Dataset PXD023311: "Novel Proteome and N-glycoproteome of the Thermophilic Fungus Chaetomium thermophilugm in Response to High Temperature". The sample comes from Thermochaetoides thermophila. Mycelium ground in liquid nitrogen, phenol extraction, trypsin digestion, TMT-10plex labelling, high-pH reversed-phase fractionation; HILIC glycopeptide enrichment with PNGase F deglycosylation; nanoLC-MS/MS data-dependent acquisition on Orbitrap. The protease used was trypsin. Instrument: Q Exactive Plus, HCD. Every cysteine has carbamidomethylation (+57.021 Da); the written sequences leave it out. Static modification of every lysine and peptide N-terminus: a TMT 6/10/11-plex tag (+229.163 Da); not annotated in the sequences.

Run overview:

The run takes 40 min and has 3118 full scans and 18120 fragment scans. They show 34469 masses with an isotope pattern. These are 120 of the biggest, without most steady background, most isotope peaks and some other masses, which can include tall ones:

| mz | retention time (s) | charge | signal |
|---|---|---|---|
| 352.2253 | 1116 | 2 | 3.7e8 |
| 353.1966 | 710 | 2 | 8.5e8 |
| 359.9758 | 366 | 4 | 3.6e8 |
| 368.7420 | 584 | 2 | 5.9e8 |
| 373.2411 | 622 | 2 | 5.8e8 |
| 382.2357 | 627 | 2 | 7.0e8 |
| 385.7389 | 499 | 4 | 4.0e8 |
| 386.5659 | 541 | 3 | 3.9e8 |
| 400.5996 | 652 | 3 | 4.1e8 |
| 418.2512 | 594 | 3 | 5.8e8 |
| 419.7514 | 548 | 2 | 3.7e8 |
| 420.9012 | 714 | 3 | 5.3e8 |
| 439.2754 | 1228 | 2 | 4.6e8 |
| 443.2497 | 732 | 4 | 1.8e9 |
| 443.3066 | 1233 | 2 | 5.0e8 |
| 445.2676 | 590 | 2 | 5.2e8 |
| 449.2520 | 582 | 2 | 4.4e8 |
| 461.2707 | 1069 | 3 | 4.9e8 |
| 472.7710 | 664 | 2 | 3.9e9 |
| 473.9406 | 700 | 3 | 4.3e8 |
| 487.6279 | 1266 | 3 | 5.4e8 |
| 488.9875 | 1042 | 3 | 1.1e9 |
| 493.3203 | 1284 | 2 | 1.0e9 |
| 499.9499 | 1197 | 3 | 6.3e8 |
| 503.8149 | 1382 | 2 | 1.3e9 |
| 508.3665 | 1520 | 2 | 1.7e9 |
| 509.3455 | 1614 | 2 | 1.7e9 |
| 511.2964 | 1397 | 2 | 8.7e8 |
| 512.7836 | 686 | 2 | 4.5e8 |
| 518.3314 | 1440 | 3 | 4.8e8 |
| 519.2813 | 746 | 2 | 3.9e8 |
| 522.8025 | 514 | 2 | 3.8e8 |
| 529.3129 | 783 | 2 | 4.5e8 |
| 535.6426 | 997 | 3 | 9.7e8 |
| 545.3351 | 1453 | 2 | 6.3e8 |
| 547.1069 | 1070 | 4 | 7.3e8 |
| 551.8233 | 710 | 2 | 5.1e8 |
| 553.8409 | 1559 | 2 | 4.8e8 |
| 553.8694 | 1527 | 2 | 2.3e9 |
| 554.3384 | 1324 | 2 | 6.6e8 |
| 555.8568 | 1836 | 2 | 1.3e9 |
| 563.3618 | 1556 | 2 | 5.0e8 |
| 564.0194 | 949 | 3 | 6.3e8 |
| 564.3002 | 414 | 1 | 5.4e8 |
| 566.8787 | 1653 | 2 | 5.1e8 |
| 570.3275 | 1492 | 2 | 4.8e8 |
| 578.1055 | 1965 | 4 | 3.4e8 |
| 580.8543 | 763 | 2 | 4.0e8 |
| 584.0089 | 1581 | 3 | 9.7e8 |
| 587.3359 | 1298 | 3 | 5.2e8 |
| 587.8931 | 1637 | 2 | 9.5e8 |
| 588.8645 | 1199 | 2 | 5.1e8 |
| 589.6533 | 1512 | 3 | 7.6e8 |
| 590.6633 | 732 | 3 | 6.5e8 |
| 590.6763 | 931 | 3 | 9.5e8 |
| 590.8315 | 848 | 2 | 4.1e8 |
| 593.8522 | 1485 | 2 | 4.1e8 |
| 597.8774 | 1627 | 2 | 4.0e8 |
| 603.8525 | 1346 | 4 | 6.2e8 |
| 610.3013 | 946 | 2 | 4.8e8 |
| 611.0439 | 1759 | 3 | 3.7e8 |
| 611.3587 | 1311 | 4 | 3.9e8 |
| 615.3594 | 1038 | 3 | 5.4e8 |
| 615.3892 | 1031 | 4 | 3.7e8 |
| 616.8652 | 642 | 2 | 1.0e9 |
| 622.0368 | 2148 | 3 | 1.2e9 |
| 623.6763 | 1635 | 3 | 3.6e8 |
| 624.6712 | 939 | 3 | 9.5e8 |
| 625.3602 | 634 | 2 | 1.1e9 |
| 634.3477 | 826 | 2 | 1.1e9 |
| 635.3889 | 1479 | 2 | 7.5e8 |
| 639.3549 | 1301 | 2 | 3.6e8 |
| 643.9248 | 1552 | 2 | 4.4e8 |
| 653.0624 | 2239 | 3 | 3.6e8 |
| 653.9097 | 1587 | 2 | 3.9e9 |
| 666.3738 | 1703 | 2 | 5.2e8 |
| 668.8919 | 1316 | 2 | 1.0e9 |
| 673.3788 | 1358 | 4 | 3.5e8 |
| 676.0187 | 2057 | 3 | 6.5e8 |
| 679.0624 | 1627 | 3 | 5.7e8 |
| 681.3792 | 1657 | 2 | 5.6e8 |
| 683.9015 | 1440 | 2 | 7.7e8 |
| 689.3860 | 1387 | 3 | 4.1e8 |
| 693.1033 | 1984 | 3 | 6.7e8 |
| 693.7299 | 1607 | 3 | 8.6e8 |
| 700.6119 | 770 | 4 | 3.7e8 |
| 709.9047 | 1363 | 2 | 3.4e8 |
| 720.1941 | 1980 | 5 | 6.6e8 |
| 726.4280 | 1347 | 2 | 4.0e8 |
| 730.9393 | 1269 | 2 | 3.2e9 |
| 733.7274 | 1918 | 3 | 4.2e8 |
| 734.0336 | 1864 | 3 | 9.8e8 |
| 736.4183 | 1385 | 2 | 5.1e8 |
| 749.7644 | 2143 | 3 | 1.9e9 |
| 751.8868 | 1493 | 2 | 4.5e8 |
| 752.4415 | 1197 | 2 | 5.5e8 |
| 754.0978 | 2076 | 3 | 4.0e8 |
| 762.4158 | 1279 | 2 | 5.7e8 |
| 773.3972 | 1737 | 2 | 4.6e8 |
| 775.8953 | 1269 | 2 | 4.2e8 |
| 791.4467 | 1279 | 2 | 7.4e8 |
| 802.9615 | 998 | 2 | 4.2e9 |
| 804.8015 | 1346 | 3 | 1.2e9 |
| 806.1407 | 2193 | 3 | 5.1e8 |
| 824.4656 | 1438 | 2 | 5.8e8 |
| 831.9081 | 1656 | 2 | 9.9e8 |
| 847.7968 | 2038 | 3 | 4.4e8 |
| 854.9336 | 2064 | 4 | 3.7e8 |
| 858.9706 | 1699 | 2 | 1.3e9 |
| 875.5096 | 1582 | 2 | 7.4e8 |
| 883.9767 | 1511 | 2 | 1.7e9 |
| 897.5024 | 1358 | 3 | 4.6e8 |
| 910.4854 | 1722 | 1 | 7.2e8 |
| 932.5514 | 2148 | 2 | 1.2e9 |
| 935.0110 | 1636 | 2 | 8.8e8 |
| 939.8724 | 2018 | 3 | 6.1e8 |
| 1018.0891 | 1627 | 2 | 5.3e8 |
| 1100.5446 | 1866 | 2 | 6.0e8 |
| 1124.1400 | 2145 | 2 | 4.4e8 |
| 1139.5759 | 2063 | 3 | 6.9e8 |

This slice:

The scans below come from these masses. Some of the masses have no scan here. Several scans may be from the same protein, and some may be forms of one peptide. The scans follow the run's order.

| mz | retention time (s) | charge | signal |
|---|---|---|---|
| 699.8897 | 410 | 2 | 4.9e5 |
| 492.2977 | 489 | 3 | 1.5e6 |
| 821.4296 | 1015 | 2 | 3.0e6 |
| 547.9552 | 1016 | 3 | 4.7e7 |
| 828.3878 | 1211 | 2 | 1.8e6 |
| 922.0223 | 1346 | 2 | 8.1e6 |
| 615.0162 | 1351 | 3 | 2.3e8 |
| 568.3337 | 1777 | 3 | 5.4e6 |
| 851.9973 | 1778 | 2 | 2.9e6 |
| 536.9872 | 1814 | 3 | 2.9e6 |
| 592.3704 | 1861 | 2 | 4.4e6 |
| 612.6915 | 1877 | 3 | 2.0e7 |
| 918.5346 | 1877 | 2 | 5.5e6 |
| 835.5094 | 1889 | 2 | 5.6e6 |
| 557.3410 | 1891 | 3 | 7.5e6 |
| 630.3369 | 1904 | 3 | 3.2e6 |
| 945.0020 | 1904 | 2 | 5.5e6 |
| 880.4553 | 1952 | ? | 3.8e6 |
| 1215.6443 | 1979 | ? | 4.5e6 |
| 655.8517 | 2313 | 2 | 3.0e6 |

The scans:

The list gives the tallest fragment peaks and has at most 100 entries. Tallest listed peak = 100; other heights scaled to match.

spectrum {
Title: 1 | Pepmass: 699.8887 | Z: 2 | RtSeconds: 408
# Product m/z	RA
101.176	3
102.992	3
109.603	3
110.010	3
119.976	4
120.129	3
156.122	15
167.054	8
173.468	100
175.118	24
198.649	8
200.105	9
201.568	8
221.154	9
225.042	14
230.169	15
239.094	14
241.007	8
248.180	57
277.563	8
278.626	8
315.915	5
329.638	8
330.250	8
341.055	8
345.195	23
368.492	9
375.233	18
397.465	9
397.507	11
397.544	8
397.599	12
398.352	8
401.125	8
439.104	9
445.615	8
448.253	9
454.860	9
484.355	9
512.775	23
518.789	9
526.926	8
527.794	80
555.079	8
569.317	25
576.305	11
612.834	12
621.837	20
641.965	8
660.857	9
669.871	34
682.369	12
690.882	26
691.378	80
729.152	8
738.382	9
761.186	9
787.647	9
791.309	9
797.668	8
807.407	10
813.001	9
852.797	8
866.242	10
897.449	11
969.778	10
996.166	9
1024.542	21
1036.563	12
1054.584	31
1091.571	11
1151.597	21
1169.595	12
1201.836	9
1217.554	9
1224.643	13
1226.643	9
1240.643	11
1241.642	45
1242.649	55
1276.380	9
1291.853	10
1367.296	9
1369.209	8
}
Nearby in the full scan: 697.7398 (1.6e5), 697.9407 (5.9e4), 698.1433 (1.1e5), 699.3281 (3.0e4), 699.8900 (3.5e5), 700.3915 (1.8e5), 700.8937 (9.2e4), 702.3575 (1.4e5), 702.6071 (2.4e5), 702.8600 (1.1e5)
Assigned peaks: -
Ranking: no peptide assigned

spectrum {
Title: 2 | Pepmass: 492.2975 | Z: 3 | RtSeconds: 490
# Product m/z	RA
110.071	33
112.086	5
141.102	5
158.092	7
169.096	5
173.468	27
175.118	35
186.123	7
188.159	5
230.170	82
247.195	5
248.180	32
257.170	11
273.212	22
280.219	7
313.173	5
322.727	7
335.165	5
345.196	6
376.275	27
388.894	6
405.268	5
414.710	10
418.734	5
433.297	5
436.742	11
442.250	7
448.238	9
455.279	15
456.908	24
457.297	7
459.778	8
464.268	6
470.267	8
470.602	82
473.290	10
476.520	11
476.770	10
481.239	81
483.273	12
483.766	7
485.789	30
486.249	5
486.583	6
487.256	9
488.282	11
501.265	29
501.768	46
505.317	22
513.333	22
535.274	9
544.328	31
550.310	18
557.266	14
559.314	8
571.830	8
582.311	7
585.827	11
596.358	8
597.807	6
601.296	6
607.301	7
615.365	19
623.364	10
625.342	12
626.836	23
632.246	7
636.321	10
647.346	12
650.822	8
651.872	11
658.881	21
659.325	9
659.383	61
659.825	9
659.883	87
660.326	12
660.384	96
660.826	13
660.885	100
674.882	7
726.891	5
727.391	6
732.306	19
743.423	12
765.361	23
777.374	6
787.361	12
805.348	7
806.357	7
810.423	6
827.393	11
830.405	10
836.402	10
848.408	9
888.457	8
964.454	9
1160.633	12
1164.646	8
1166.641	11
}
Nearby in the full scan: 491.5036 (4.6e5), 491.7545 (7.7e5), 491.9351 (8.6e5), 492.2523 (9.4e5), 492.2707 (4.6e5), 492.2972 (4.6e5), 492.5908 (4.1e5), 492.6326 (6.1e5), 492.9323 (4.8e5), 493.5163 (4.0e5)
Assigned peaks: 376.28 -> y1 +K; 505.32 -> y2 +E; 888.46 -> y6; 322.73 -> b2²⁺ +KG; 485.79 -> b5²⁺ +PND; 550.31 -> b6²⁺ +E; 230.17 -> intact tag
Ranking: {"KGPNDEK": "toss-up, 40%", "none of these": "toss-up, 60%"}
Protein: Uncharacterized protein (CTHT_0003160, G0RZJ3, Chaetomium thermophilum), if the peptide is right

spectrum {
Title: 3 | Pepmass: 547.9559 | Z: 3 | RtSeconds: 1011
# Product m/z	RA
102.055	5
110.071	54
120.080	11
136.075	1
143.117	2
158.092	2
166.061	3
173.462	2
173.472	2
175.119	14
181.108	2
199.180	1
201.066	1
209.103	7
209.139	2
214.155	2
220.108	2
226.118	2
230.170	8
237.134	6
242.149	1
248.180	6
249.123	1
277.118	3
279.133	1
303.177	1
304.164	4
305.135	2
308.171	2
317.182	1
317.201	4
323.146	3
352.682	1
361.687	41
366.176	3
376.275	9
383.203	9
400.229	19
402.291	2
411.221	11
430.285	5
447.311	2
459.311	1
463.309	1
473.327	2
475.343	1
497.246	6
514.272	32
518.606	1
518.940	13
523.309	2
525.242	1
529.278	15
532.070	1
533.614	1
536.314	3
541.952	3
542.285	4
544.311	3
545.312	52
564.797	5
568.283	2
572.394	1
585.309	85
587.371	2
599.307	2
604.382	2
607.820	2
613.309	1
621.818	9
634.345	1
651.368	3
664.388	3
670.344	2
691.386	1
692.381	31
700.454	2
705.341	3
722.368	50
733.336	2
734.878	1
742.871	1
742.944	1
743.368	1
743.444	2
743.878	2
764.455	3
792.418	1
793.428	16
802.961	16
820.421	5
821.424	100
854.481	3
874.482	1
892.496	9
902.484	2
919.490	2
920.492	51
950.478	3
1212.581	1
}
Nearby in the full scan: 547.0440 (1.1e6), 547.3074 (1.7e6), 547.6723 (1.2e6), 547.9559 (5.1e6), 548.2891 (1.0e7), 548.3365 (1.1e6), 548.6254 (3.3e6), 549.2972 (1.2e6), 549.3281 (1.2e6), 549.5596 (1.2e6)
Assigned peaks: 175.12 -> y1 +R; 303.18 -> y2 +Q; 400.23 -> y3 +P; 514.27 -> y4 +N; 585.31 -> y5 +A; 722.37 -> y6 +H; 361.69 -> y6²⁺; 411.22 -> y7²⁺ +V; 950.48 -> y8 +E; 1212.58 -> y10 +DF; 317.20 -> b1 +S; 430.29 -> b2 +I; 545.31 -> b3 +D; 692.38 -> b4 +F; 821.42 -> b5 +E; 920.49 -> b6 +V; 529.28 -> b7²⁺ +H; 564.80 -> b8²⁺ +A; 621.82 -> b9²⁺ +N; 670.34 -> b10²⁺ +P; 158.09 -> y1-NH3; 383.20 -> y3-NH3; 497.25 -> y4-NH3; 568.28 -> y5-NH3; 705.34 -> y6-NH3; 902.48 -> b6-H2O; 613.31 -> b9-NH3²⁺; 402.29 -> a2; 664.39 -> a4; 793.43 -> a5; 892.50 -> a6; 541.95 -> p-H2O³⁺; 542.29 -> p-NH3³⁺; 181.11 -> int(HA-CO); 209.10 -> int(HA); 209.14 -> int(VH-CO); 226.12 -> int(PQ); 237.13 -> int(VH); 249.12 -> int(FE-CO); 277.12 -> int(FE); 308.17 -> int(VHA); 323.15 -> int(HAN); 366.18 -> int(EVH); 102.06 -> E immonium; 110.07 -> H immonium; 120.08 -> F immonium; 230.17 -> intact tag
Ranking: {"SIDFEVHANPQR": "near certain, 99%"}
Protein: phenylalanine--tRNA ligase (CTHT_0024970, G0S5P2, Chaetomium thermophilum)

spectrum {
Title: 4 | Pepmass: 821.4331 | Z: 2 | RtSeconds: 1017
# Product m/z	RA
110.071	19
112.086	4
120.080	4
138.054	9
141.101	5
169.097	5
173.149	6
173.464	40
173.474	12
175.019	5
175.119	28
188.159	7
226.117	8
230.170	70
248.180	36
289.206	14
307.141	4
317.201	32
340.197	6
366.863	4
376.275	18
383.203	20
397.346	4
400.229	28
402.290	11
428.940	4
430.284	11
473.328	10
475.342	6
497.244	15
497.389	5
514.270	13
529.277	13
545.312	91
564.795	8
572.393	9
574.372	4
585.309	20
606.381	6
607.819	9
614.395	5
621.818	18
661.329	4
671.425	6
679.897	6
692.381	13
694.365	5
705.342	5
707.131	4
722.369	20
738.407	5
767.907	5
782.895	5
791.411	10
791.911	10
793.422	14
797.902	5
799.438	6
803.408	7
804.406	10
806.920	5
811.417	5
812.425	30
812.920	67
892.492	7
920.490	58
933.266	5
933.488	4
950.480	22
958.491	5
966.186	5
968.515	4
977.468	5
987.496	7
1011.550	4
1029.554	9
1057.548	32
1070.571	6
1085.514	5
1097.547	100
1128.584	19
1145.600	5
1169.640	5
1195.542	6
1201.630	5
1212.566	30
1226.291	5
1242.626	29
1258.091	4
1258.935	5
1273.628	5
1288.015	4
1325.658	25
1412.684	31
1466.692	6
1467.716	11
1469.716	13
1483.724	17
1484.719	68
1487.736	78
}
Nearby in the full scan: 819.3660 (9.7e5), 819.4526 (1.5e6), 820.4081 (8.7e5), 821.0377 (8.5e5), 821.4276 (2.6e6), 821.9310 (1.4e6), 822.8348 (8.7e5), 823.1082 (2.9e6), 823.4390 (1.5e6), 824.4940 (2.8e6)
The same neutral mass as scan 3, at another charge and at about the same time. The peaks in common include that scan's b9²⁺, y1, y3, y4, y5, y6, y8 and y10.
Assigned peaks: 175.12 -> y1 +R; 400.23 -> y3 +PQ; 514.27 -> y4 +N; 585.31 -> y5 +A; 722.37 -> y6 +H; 950.48 -> y8 +EV; 1097.55 -> y9 +F; 1212.57 -> y10 +D; 1325.66 -> y11 +I; 317.20 -> b1 +S; 430.28 -> b2 +I; 545.31 -> b3 +D; 692.38 -> b4 +F; 920.49 -> b6 +EV; 1057.55 -> b7 +H; 529.28 -> b7²⁺; 1128.58 -> b8 +A; 564.80 -> b8²⁺; 1242.63 -> b9 +N; 621.82 -> b9²⁺; 383.20 -> y3-NH3; 497.24 -> y4-NH3; 705.34 -> y6-NH3; 804.41 -> y7-NH3; 1195.54 -> y10-NH3; 803.41 -> b5-H2O; 289.21 -> a1; 402.29 -> a2; 892.49 -> a6; 1029.55 -> a7; 812.43 -> p-H2O²⁺; 812.92 -> p-NH3²⁺; 226.12 -> int(PQ); 110.07 -> H immonium; 112.09 -> R-NH3 immonium; 120.08 -> F immonium; 230.17 -> intact tag
Ranking: {"SIDFEVHANPQR": "near certain, 99%"}
Protein: phenylalanine--tRNA ligase (CTHT_0024970, G0S5P2, Chaetomium thermophilum)

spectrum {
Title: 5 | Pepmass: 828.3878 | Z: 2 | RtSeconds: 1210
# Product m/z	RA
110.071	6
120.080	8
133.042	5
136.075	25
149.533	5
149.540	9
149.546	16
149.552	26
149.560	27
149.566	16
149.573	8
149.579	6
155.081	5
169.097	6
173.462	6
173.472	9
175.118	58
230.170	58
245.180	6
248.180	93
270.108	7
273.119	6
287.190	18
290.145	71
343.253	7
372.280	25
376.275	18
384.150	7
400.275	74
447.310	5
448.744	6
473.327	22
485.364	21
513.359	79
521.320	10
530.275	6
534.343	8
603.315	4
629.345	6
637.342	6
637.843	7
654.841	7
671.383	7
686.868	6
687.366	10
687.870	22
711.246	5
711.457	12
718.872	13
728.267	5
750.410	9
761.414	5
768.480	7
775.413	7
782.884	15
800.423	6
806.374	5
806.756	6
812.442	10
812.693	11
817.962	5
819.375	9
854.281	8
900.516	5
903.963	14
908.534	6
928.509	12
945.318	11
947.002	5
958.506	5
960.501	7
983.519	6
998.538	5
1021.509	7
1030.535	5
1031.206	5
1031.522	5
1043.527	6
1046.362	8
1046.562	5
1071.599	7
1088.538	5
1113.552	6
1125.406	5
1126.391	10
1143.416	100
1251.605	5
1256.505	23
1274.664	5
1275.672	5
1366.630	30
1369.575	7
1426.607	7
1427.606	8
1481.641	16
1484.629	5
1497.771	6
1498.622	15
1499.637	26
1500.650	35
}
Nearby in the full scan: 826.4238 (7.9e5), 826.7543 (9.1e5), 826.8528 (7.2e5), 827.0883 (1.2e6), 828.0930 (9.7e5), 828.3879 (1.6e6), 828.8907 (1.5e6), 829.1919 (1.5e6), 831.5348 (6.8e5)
Assigned peaks: 175.12 -> y1 +R; 290.15 -> y2 +D; 728.27 -> y5 +CYD; 945.32 -> y7 +GC; 1046.36 -> y8 +T; 1143.42 -> y9 +P; 1256.51 -> y10 +L; 1369.58 -> y11 +L; 287.19 -> b1 +G; 400.28 -> b2 +L; 513.36 -> b3 +L; 711.46 -> b5 +PT; 768.48 -> b6 +G; 928.51 -> b7 +C; 1088.54 -> b8 +C; 1251.61 -> b9 +Y; 1366.63 -> b10 +D; 273.12 -> y2-NH3; 1125.41 -> y9-H2O; 1126.39 -> y9-NH3; 372.28 -> a2; 485.36 -> a3; 900.52 -> a7; 819.38 -> p-H2O²⁺; 133.04 -> C(cam) immonium; 136.08 -> Y immonium; 230.17 -> intact tag
Ranking: {"GLLPTGCCYDDR": "near certain, 99%"}
Protein: Histone deacetylase (CTHT_0004840, G0RXZ5, Chaetomium thermophilum)

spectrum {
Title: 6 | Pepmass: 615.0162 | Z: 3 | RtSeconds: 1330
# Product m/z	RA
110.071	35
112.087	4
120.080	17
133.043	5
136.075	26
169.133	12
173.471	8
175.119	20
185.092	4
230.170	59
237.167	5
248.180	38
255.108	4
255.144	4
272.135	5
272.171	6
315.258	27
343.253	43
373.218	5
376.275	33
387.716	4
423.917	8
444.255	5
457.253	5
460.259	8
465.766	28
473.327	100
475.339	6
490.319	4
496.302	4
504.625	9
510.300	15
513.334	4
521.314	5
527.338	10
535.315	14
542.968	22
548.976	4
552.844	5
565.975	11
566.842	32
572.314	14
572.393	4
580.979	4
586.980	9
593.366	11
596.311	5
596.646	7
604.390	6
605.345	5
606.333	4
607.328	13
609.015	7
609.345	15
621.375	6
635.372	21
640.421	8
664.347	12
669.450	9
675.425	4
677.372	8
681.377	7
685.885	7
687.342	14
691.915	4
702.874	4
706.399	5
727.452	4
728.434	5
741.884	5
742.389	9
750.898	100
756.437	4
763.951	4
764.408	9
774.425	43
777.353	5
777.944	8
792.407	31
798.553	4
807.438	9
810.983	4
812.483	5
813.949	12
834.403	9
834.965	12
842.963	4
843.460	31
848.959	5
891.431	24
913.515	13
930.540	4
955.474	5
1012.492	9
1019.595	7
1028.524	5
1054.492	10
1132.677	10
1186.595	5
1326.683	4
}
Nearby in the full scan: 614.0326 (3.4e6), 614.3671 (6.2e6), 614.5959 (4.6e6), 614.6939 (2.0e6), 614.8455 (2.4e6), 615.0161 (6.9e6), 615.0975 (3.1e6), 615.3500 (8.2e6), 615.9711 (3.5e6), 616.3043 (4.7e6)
Assigned peaks: 175.12 -> y1 +R; 677.37 -> y6; 774.43 -> y7 +P; 387.72 -> y7²⁺; 465.77 -> y8²⁺ +R; 750.90 -> y14²⁺; 343.25 -> b1 +I; 527.34 -> b3 +PS; 640.42 -> b4 +I; 727.45 -> b5 +S; 913.52 -> b7 +AD; 535.32 -> b8²⁺ +R; 685.89 -> b11²⁺ +PGF; 777.94 -> b13²⁺ +LA; 834.97 -> b14²⁺ +N; 272.14 -> y2-NH3; 457.25 -> y8-NH3²⁺; 1028.52 -> y9-NH3; 1186.60 -> y11-NH3; 742.39 -> y14-NH3²⁺; 315.26 -> a1; 609.02 -> p-H2O³⁺; 609.35 -> p-NH3³⁺; 112.09 -> R-NH3 immonium; 120.08 -> F immonium; 230.17 -> intact tag
Ranking: {"IPSISADRPGFLANR": "near certain, 99%"}
Protein: 3-hydroxybutyryl-CoA dehydrogenase-like protein (CTHT_0029120, G0S824, Chaetomium thermophilum)

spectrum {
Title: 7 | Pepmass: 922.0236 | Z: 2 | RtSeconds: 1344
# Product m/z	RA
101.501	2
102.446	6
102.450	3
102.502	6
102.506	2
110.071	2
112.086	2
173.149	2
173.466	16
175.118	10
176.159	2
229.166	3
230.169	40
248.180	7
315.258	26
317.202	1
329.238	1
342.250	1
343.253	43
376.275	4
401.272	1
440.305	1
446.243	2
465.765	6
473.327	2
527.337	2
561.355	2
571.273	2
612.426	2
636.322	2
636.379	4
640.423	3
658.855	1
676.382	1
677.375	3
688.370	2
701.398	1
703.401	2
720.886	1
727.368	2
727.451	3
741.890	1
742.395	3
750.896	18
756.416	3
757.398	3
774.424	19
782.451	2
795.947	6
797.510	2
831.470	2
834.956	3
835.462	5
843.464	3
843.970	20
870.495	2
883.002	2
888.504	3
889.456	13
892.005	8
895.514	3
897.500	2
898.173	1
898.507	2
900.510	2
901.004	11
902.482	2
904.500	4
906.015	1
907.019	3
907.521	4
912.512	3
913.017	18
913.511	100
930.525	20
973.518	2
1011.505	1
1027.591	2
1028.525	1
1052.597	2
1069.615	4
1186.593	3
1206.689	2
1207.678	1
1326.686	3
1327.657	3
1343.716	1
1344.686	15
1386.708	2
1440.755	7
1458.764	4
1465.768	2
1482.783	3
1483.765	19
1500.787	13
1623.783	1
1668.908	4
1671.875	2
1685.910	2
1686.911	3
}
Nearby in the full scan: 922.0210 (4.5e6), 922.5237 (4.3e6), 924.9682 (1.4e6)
The same neutral mass as scan 6, at another charge and at about the same time. Recurring here: that scan's b5, b7, b14²⁺, y1, y6, y7, y8²⁺ and y14²⁺.
Assigned peaks: 175.12 -> y1 +R; 677.38 -> y6; 774.42 -> y7 +P; 930.53 -> y8 +R; 465.77 -> y8²⁺; 658.86 -> y12²⁺; 1500.79 -> y14 +PS; 750.90 -> y14²⁺; 343.25 -> b1 +I; 440.31 -> b2 +P; 527.34 -> b3 +S; 640.42 -> b4 +I; 727.45 -> b5 +S; 913.51 -> b7 +AD; 1069.62 -> b8 +R; 1668.91 -> b14; 834.96 -> b14²⁺; 757.40 -> y7-NH3; 1028.53 -> y9-NH3; 1186.59 -> y11-NH3; 1386.71 -> y13-NH3; 1482.78 -> y14-H2O; 1483.77 -> y14-NH3; 741.89 -> y14-H2O²⁺; 1052.60 -> b8-NH3; 315.26 -> a1; 612.43 -> a4; 913.02 -> p-H2O²⁺; 571.27 -> int(PSISAD); 112.09 -> R-NH3 immonium; 230.17 -> intact tag; 742.40 -> y14-H2O²⁺ M+1; 835.46 -> b14²⁺ M+1
Ranking: {"IPSISADRPGFLANR": "near certain, 99%"}
Protein: 3-hydroxybutyryl-CoA dehydrogenase-like protein (CTHT_0029120, G0S824, Chaetomium thermophilum)

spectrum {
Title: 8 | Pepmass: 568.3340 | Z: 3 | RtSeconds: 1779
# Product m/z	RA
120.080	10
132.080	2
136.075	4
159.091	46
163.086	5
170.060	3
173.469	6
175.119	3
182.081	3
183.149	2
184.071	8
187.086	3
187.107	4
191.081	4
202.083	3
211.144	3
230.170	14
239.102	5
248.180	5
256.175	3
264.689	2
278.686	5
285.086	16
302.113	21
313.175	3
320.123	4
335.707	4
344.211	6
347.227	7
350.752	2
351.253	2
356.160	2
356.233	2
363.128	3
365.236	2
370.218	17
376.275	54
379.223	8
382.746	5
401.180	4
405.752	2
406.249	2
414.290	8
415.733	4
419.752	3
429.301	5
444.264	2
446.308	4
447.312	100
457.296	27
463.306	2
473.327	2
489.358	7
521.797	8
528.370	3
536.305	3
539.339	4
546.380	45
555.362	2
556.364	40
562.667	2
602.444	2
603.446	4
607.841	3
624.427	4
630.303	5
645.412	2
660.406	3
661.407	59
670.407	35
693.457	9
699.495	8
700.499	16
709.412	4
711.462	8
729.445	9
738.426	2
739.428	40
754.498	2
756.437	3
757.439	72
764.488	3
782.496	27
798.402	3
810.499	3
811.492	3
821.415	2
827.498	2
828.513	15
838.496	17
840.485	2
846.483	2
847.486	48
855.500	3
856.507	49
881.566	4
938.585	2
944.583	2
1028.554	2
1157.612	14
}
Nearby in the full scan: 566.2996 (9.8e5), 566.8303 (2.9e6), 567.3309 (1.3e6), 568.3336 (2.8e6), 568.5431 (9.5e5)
Assigned peaks: 376.28 -> y1 +K; 447.31 -> y2 +A; 546.38 -> y3 +V; 661.41 -> y4 +D; 847.49 -> y5 +W; 344.21 -> b1 +N; 457.30 -> b2 +L; 556.36 -> b3 +V; 670.41 -> b4 +N; 757.44 -> b5 +S; 856.51 -> b6 +V; 1157.61 -> b8 +WD; 415.73 -> y5-NH3²⁺; 539.34 -> b3-NH3; 739.43 -> b5-H2O; 838.50 -> b6-H2O; 429.30 -> a2; 528.37 -> a3; 729.45 -> a5; 828.51 -> a6; 184.07 -> int(NS-H2O); 187.11 -> int(SV); 202.08 -> int(NS); 302.11 -> int(WD); 401.18 -> int(VWD); 159.09 -> W immonium; 230.17 -> intact tag
Ranking: {"NLVNSVWDVAK": "near certain, 99%"}
Protein: tRNA pseudouridine(55) synthase (CTHT_0062270, G0SE35, Chaetomium thermophilum)

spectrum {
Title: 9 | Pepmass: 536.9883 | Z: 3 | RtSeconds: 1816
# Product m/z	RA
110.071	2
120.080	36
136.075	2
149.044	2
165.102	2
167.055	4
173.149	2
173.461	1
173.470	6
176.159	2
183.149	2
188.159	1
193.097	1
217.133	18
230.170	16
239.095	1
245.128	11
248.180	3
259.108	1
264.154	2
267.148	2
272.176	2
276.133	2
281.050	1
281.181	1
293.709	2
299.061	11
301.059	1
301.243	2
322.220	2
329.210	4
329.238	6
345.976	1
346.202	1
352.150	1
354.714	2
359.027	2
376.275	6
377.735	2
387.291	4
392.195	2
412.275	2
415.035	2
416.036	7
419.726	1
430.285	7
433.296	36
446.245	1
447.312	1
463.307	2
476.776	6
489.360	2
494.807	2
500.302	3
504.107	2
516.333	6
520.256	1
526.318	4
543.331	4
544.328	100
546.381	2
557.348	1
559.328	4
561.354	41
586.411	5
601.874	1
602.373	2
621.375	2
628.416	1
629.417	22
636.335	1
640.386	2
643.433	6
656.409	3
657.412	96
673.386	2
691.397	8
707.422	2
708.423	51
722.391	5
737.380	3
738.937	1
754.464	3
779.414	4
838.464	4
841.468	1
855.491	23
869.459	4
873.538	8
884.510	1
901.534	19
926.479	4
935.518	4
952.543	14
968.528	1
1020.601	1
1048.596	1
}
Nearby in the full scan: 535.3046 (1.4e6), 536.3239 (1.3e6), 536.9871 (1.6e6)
Assigned peaks: -
Ranking: unassigned

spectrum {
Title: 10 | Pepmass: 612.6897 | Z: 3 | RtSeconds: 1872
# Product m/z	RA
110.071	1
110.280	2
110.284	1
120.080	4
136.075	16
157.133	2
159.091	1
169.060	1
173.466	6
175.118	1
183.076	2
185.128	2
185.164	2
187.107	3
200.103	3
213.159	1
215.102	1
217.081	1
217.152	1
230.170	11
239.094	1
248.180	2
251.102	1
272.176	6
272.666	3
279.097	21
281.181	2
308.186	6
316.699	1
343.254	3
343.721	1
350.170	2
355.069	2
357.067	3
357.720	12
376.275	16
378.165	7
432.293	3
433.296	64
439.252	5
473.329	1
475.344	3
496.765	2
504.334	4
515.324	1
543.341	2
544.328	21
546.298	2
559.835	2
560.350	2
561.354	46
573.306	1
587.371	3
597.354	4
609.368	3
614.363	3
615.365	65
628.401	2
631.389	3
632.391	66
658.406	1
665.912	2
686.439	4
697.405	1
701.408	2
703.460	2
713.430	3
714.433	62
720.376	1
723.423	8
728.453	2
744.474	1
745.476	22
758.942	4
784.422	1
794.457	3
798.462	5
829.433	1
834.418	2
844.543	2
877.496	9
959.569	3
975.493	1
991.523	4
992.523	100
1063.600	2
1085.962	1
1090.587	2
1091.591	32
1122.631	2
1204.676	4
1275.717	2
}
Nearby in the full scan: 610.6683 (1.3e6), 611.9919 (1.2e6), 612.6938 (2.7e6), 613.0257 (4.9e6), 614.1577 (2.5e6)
Assigned peaks: 376.28 -> y1 +K; 433.30 -> y2 +G; 217.15 -> y2²⁺; 561.35 -> y3 +Q; 281.18 -> y3²⁺; 632.39 -> y4 +A; 316.70 -> y4²⁺; 745.48 -> y5 +I; 844.54 -> y6 +V; 959.57 -> y7 +D; 1122.63 -> y8 +Y; 343.25 -> b1 +I; 544.33 -> b3 +SN; 615.37 -> b4 +A; 714.43 -> b5 +V; 877.50 -> b6 +Y; 992.52 -> b7 +D; 1091.59 -> b8 +V; 1204.68 -> b9 +I; 1275.72 -> b10 +A; 543.34 -> y3-H2O; 272.67 -> y3-NH3²⁺; 308.19 -> y4-NH3²⁺; 728.45 -> y5-NH3; 597.35 -> b4-H2O; 697.41 -> b5-NH3; 975.49 -> b7-NH3; 587.37 -> a4; 686.44 -> a5; 1063.60 -> a8; 157.13 -> int(IA-CO); 185.13 -> int(IA); 185.16 -> int(VI-CO); 187.11 -> int(DV-CO); 200.10 -> int(AQ); 213.16 -> int(VI); 215.10 -> int(DV); 251.10 -> int(YD-CO); 279.10 -> int(YD); 378.17 -> int(VYD); 136.08 -> Y immonium; 230.17 -> intact tag
Ranking: {"ISNAVYDVIAQGK": "near certain, 99%"}
Protein: Isocitrate dehydrogenase [NAD] subunit 1, mitochondrial (CTHT_0055800, G0SC38, Chaetomium thermophilum)

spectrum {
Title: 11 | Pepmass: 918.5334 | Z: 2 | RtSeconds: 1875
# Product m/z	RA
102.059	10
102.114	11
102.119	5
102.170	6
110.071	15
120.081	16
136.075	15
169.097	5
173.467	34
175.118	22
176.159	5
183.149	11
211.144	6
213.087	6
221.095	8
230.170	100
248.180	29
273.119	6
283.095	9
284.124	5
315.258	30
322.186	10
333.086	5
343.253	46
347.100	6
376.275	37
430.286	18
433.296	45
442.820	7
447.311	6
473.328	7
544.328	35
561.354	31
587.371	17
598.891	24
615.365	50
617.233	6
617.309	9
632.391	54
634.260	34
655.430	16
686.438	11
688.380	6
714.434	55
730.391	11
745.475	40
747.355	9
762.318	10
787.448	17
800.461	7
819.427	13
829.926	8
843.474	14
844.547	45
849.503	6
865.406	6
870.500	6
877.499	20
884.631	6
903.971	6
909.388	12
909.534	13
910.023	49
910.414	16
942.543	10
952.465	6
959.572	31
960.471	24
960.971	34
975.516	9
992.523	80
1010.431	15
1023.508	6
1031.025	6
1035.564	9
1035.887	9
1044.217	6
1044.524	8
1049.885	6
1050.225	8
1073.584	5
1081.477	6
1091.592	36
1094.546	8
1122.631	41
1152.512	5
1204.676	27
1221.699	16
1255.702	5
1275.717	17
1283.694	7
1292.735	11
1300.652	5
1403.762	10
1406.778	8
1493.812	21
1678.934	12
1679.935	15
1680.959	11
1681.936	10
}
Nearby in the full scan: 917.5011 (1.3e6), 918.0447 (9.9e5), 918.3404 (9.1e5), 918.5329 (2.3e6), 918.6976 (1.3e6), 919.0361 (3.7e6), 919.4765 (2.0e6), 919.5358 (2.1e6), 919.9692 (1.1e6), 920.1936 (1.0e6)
Same neutral mass as scan 10, in a different charge state and at about the same time. The peaks in common include that scan's y1, y2, y3, y4, y5, y6, y7 and y8.
Assigned peaks: 376.28 -> y1 +K; 433.30 -> y2 +G; 561.35 -> y3 +Q; 632.39 -> y4 +A; 745.48 -> y5 +I; 844.55 -> y6 +V; 959.57 -> y7 +D; 1122.63 -> y8 +Y; 1221.70 -> y9 +V; 1292.74 -> y10 +A; 1406.78 -> y11 +N; 1493.81 -> y12 +S; 343.25 -> b1 +I; 430.29 -> b2 +S; 544.33 -> b3 +N; 615.37 -> b4 +A; 714.43 -> b5 +V; 877.50 -> b6 +Y; 992.52 -> b7 +D; 1091.59 -> b8 +V; 1204.68 -> b9 +I; 1275.72 -> b10 +A; 1403.76 -> b11 +Q; 942.54 -> y7-NH3; 1073.58 -> b8-H2O; 315.26 -> a1; 587.37 -> a4; 686.44 -> a5; 849.50 -> a6; 909.53 -> p-H2O²⁺; 910.02 -> p-NH3²⁺; 273.12 -> int(SNA); 136.08 -> Y immonium; 230.17 -> intact tag
Ranking: {"ISNAVYDVIAQGK": "near certain, 99%"}
Protein: Isocitrate dehydrogenase [NAD] subunit 1, mitochondrial (CTHT_0055800, G0SC38, Chaetomium thermophilum)

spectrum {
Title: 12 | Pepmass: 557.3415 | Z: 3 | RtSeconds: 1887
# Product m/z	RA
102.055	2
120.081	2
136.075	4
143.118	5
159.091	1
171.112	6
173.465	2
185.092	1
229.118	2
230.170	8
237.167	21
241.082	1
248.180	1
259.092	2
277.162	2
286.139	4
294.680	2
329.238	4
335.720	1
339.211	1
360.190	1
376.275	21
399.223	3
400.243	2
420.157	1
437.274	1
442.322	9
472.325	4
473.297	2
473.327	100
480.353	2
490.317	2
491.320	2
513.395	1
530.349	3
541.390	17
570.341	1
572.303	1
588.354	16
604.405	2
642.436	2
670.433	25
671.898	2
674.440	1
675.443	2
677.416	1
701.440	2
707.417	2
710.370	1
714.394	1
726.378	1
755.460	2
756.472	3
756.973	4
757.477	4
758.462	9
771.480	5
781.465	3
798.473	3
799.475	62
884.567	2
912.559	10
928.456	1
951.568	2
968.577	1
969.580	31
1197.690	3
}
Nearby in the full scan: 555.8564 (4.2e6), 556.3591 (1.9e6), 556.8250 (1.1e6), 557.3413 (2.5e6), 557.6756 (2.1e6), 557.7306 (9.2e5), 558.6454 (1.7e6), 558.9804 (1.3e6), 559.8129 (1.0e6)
Assigned peaks: 376.28 -> y1 +K; 473.33 -> y2 +P; 237.17 -> y2²⁺; 588.35 -> y3 +D; 294.68 -> y3²⁺; 701.44 -> y4 +L; 758.46 -> y5 +G; 329.24 -> b1 +V; 442.32 -> b2 +L; 541.39 -> b3 +V; 670.43 -> b4 +E; 799.48 -> b5 +E; 912.56 -> b6 +L; 969.58 -> b7 +G; 1197.69 -> b9 +LD; 570.34 -> y3-H2O; 781.47 -> b5-H2O; 951.57 -> b7-H2O; 513.40 -> a3; 642.44 -> a4; 771.48 -> a5; 884.57 -> a6; 143.12 -> int(LG-CO); 171.11 -> int(LG); 229.12 -> int(VE); 241.08 -> int(EE-H2O); 259.09 -> int(EE); 286.14 -> int(GLD); 399.22 -> int(LGLD); 102.06 -> E immonium; 230.17 -> intact tag
Ranking: {"VLVEELGLDPK": "near certain, 99%"}
Protein: Ankyrin repeat-containing protein (CTHT_0034820, G0S6G3, Chaetomium thermophilum)

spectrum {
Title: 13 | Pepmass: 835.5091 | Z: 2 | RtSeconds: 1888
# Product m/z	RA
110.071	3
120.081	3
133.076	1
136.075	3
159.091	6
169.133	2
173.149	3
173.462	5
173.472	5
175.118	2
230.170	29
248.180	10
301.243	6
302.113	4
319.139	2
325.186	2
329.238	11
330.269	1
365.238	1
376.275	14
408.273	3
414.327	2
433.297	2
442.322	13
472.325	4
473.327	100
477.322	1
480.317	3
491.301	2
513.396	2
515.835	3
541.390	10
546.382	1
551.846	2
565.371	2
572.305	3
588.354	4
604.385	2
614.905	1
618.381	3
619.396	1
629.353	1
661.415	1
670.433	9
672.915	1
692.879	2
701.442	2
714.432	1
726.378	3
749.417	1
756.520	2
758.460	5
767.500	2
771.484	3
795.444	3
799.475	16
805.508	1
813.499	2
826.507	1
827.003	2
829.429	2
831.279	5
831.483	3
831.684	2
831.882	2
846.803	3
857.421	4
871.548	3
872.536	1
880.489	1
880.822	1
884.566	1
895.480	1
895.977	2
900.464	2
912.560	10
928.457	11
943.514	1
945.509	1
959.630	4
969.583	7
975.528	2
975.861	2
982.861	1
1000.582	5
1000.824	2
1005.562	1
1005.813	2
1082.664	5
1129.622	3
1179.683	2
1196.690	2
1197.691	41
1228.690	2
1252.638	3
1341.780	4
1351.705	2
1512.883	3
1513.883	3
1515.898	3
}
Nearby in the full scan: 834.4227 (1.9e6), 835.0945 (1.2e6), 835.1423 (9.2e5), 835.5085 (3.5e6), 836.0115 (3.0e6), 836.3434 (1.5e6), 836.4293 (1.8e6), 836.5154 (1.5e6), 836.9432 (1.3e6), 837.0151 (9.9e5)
The same neutral mass as scan 12, at another charge and at about the same time. Shared peaks include scan 12's b6, b7, b9, y1, y2, y3, y4 and y5.
Assigned peaks: 376.28 -> y1 +K; 473.33 -> y2 +P; 588.35 -> y3 +D; 701.44 -> y4 +L; 758.46 -> y5 +G; 871.55 -> y6 +L; 1000.58 -> y7 +E; 1129.62 -> y8 +E; 1228.69 -> y9 +V; 1341.78 -> y10 +L; 329.24 -> b1 +V; 442.32 -> b2 +L; 541.39 -> b3 +V; 670.43 -> b4 +E; 799.48 -> b5 +E; 912.56 -> b6 +L; 969.58 -> b7 +G; 1082.66 -> b8 +L; 1197.69 -> b9 +D; 1179.68 -> b9-H2O; 301.24 -> a1; 414.33 -> a2; 513.40 -> a3; 771.48 -> a5; 884.57 -> a6; 826.51 -> p-H2O²⁺; 827.00 -> p-NH3²⁺; 230.17 -> intact tag
Ranking: {"VLVEELGLDPK": "near certain, 99%"}
Protein: Ankyrin repeat-containing protein (CTHT_0034820, G0S6G3, Chaetomium thermophilum)

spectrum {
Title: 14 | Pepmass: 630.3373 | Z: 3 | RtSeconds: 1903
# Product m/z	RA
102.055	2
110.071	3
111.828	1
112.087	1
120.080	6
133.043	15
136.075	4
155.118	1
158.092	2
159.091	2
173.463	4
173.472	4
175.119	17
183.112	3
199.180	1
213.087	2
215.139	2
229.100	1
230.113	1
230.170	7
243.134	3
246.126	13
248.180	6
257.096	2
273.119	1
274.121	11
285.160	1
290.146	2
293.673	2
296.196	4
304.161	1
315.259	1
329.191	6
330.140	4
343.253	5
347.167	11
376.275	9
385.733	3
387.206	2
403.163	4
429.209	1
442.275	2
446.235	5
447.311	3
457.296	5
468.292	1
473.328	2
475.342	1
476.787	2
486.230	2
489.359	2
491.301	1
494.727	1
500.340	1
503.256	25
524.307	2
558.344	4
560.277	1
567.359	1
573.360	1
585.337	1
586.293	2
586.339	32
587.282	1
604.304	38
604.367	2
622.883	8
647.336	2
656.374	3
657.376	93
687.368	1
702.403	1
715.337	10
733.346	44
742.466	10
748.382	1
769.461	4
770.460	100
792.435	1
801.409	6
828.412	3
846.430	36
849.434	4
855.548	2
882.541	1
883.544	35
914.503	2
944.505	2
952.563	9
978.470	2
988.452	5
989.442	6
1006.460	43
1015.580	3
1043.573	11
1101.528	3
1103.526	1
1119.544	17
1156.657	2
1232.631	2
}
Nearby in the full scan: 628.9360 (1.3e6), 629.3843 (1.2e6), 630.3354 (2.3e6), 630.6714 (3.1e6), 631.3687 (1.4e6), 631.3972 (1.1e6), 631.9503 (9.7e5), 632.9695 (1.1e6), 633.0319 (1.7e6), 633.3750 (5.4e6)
Assigned peaks: 175.12 -> y1 +R; 290.15 -> y2 +D; 347.17 -> y3 +G; 446.24 -> y4 +V; 503.26 -> y5 +G; 604.30 -> y6 +T; 733.35 -> y7 +E; 846.43 -> y8 +L; 1006.46 -> y9 +C; 1119.54 -> y10 +I; 560.28 -> y10²⁺; 1232.63 -> y11 +I; 343.25 -> b1 +I; 457.30 -> b2 +N; 586.34 -> b3 +E; 657.38 -> b4 +A; 770.46 -> b5 +I; 883.54 -> b6 +I; 1043.57 -> b7 +C; 1156.66 -> b8 +L; 158.09 -> y1-NH3; 273.12 -> y2-NH3; 330.14 -> y3-NH3; 429.21 -> y4-NH3; 486.23 -> y5-NH3; 586.29 -> y6-H2O; 587.28 -> y6-NH3; 715.34 -> y7-H2O; 828.41 -> y8-H2O; 988.45 -> y9-H2O; 989.44 -> y9-NH3; 494.73 -> y9-H2O²⁺; 1101.53 -> y10-H2O; 315.26 -> a1; 558.34 -> a3; 742.47 -> a5; 855.55 -> a6; 1015.58 -> a7; 215.14 -> int(LE-CO); 243.13 -> int(LE); 246.13 -> int(IC-CO); 274.12 -> int(IC); 387.21 -> int(IIC); 403.16 -> int(CLE); 102.06 -> E immonium; 112.09 -> R-NH3 immonium; 133.04 -> C(cam) immonium; 230.17 -> intact tag
Ranking: {"INEAIICLETGVGDR": "near certain, 99%"}
Protein: 3-hydroxybutyryl-CoA dehydrogenase-like protein (CTHT_0029120, G0S824, Chaetomium thermophilum)

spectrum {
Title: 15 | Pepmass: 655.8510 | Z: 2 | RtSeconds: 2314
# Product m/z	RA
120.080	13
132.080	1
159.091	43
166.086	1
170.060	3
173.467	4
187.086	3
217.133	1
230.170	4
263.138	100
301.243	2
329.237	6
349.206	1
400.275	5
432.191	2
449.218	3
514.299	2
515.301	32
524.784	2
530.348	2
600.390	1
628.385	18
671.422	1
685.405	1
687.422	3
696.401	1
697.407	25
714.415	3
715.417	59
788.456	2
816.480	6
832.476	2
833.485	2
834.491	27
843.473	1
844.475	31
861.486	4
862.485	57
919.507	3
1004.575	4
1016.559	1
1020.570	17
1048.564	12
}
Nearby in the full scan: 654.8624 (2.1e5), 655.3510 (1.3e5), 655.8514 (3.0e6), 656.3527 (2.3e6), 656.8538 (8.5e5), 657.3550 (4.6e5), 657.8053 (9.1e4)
Assigned peaks: 166.09 -> y1 +F; 263.14 -> y2 +P; 449.22 -> y3 +W; 329.24 -> b1 +V; 400.28 -> b2 +A; 515.30 -> b3 +D; 628.39 -> b4 +I; 715.42 -> b5 +S; 862.49 -> b6 +F; 1048.56 -> b7 +W; 697.41 -> b5-H2O; 844.48 -> b6-H2O; 301.24 -> a1; 600.39 -> a4; 687.42 -> a5; 834.49 -> a6; 1020.57 -> a7; 120.08 -> F immonium; 159.09 -> W immonium; 230.17 -> intact tag
Ranking: {"VADISFWPF": "near certain, 99%"}
Protein: Uncharacterized protein (CTHT_0048040, G0SAW6, Chaetomium thermophilum)

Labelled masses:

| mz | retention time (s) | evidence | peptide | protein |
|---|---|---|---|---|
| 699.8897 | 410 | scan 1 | no label | - |
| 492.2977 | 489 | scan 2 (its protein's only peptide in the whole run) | KGPNDEK (only a guess) | Uncharacterized protein (G0RZJ3), if the peptide is right (rests on one peptide) |
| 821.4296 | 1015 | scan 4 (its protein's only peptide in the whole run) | SIDFEVHANPQR | phenylalanine--tRNA ligase (G0S5P2) (rests on one peptide) |
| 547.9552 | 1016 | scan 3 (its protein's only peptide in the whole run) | SIDFEVHANPQR | phenylalanine--tRNA ligase (G0S5P2) (rests on one peptide) |
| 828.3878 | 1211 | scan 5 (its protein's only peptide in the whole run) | GLLPTGCCYDDR | Histone deacetylase (G0RXZ5) (rests on one peptide) |
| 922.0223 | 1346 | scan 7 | IPSISADRPGFLANR | 3-hydroxybutyryl-CoA dehydrogenase-like protein (G0S824) |
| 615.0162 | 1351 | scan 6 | IPSISADRPGFLANR | 3-hydroxybutyryl-CoA dehydrogenase-like protein (G0S824) |
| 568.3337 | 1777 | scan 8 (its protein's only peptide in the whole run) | NLVNSVWDVAK | tRNA pseudouridine(55) synthase (G0SE35) (rests on one peptide) |
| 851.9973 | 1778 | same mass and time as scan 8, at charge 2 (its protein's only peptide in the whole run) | NLVNSVWDVAK | tRNA pseudouridine(55) synthase (G0SE35) (rests on one peptide) |
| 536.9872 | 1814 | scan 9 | no label | - |
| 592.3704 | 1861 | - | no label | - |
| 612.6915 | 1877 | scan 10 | ISNAVYDVIAQGK | Isocitrate dehydrogenase [NAD] subunit 1, mitochondrial (G0SC38) |
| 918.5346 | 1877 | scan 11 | ISNAVYDVIAQGK | Isocitrate dehydrogenase [NAD] subunit 1, mitochondrial (G0SC38) |
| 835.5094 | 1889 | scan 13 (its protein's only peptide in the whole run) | VLVEELGLDPK | Ankyrin repeat-containing protein (G0S6G3) (rests on one peptide) |
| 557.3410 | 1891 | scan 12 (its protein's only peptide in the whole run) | VLVEELGLDPK | Ankyrin repeat-containing protein (G0S6G3) (rests on one peptide) |
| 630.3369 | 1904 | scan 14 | INEAIICLETGVGDR | 3-hydroxybutyryl-CoA dehydrogenase-like protein (G0S824) |
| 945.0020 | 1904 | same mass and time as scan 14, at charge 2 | INEAIICLETGVGDR | 3-hydroxybutyryl-CoA dehydrogenase-like protein (G0S824) |
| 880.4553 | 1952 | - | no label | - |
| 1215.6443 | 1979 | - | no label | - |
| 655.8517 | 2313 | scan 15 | VADISFWPF | Uncharacterized protein (G0SAW6) |

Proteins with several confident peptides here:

- Scans 6, 7 and 14: 2 peptides of 3-hydroxybutyryl-CoA dehydrogenase-like protein (CTHT_0029120, G0S824, Chaetomium thermophilum). These scans cover residues 212-226 and 232-246 of its 318 residues.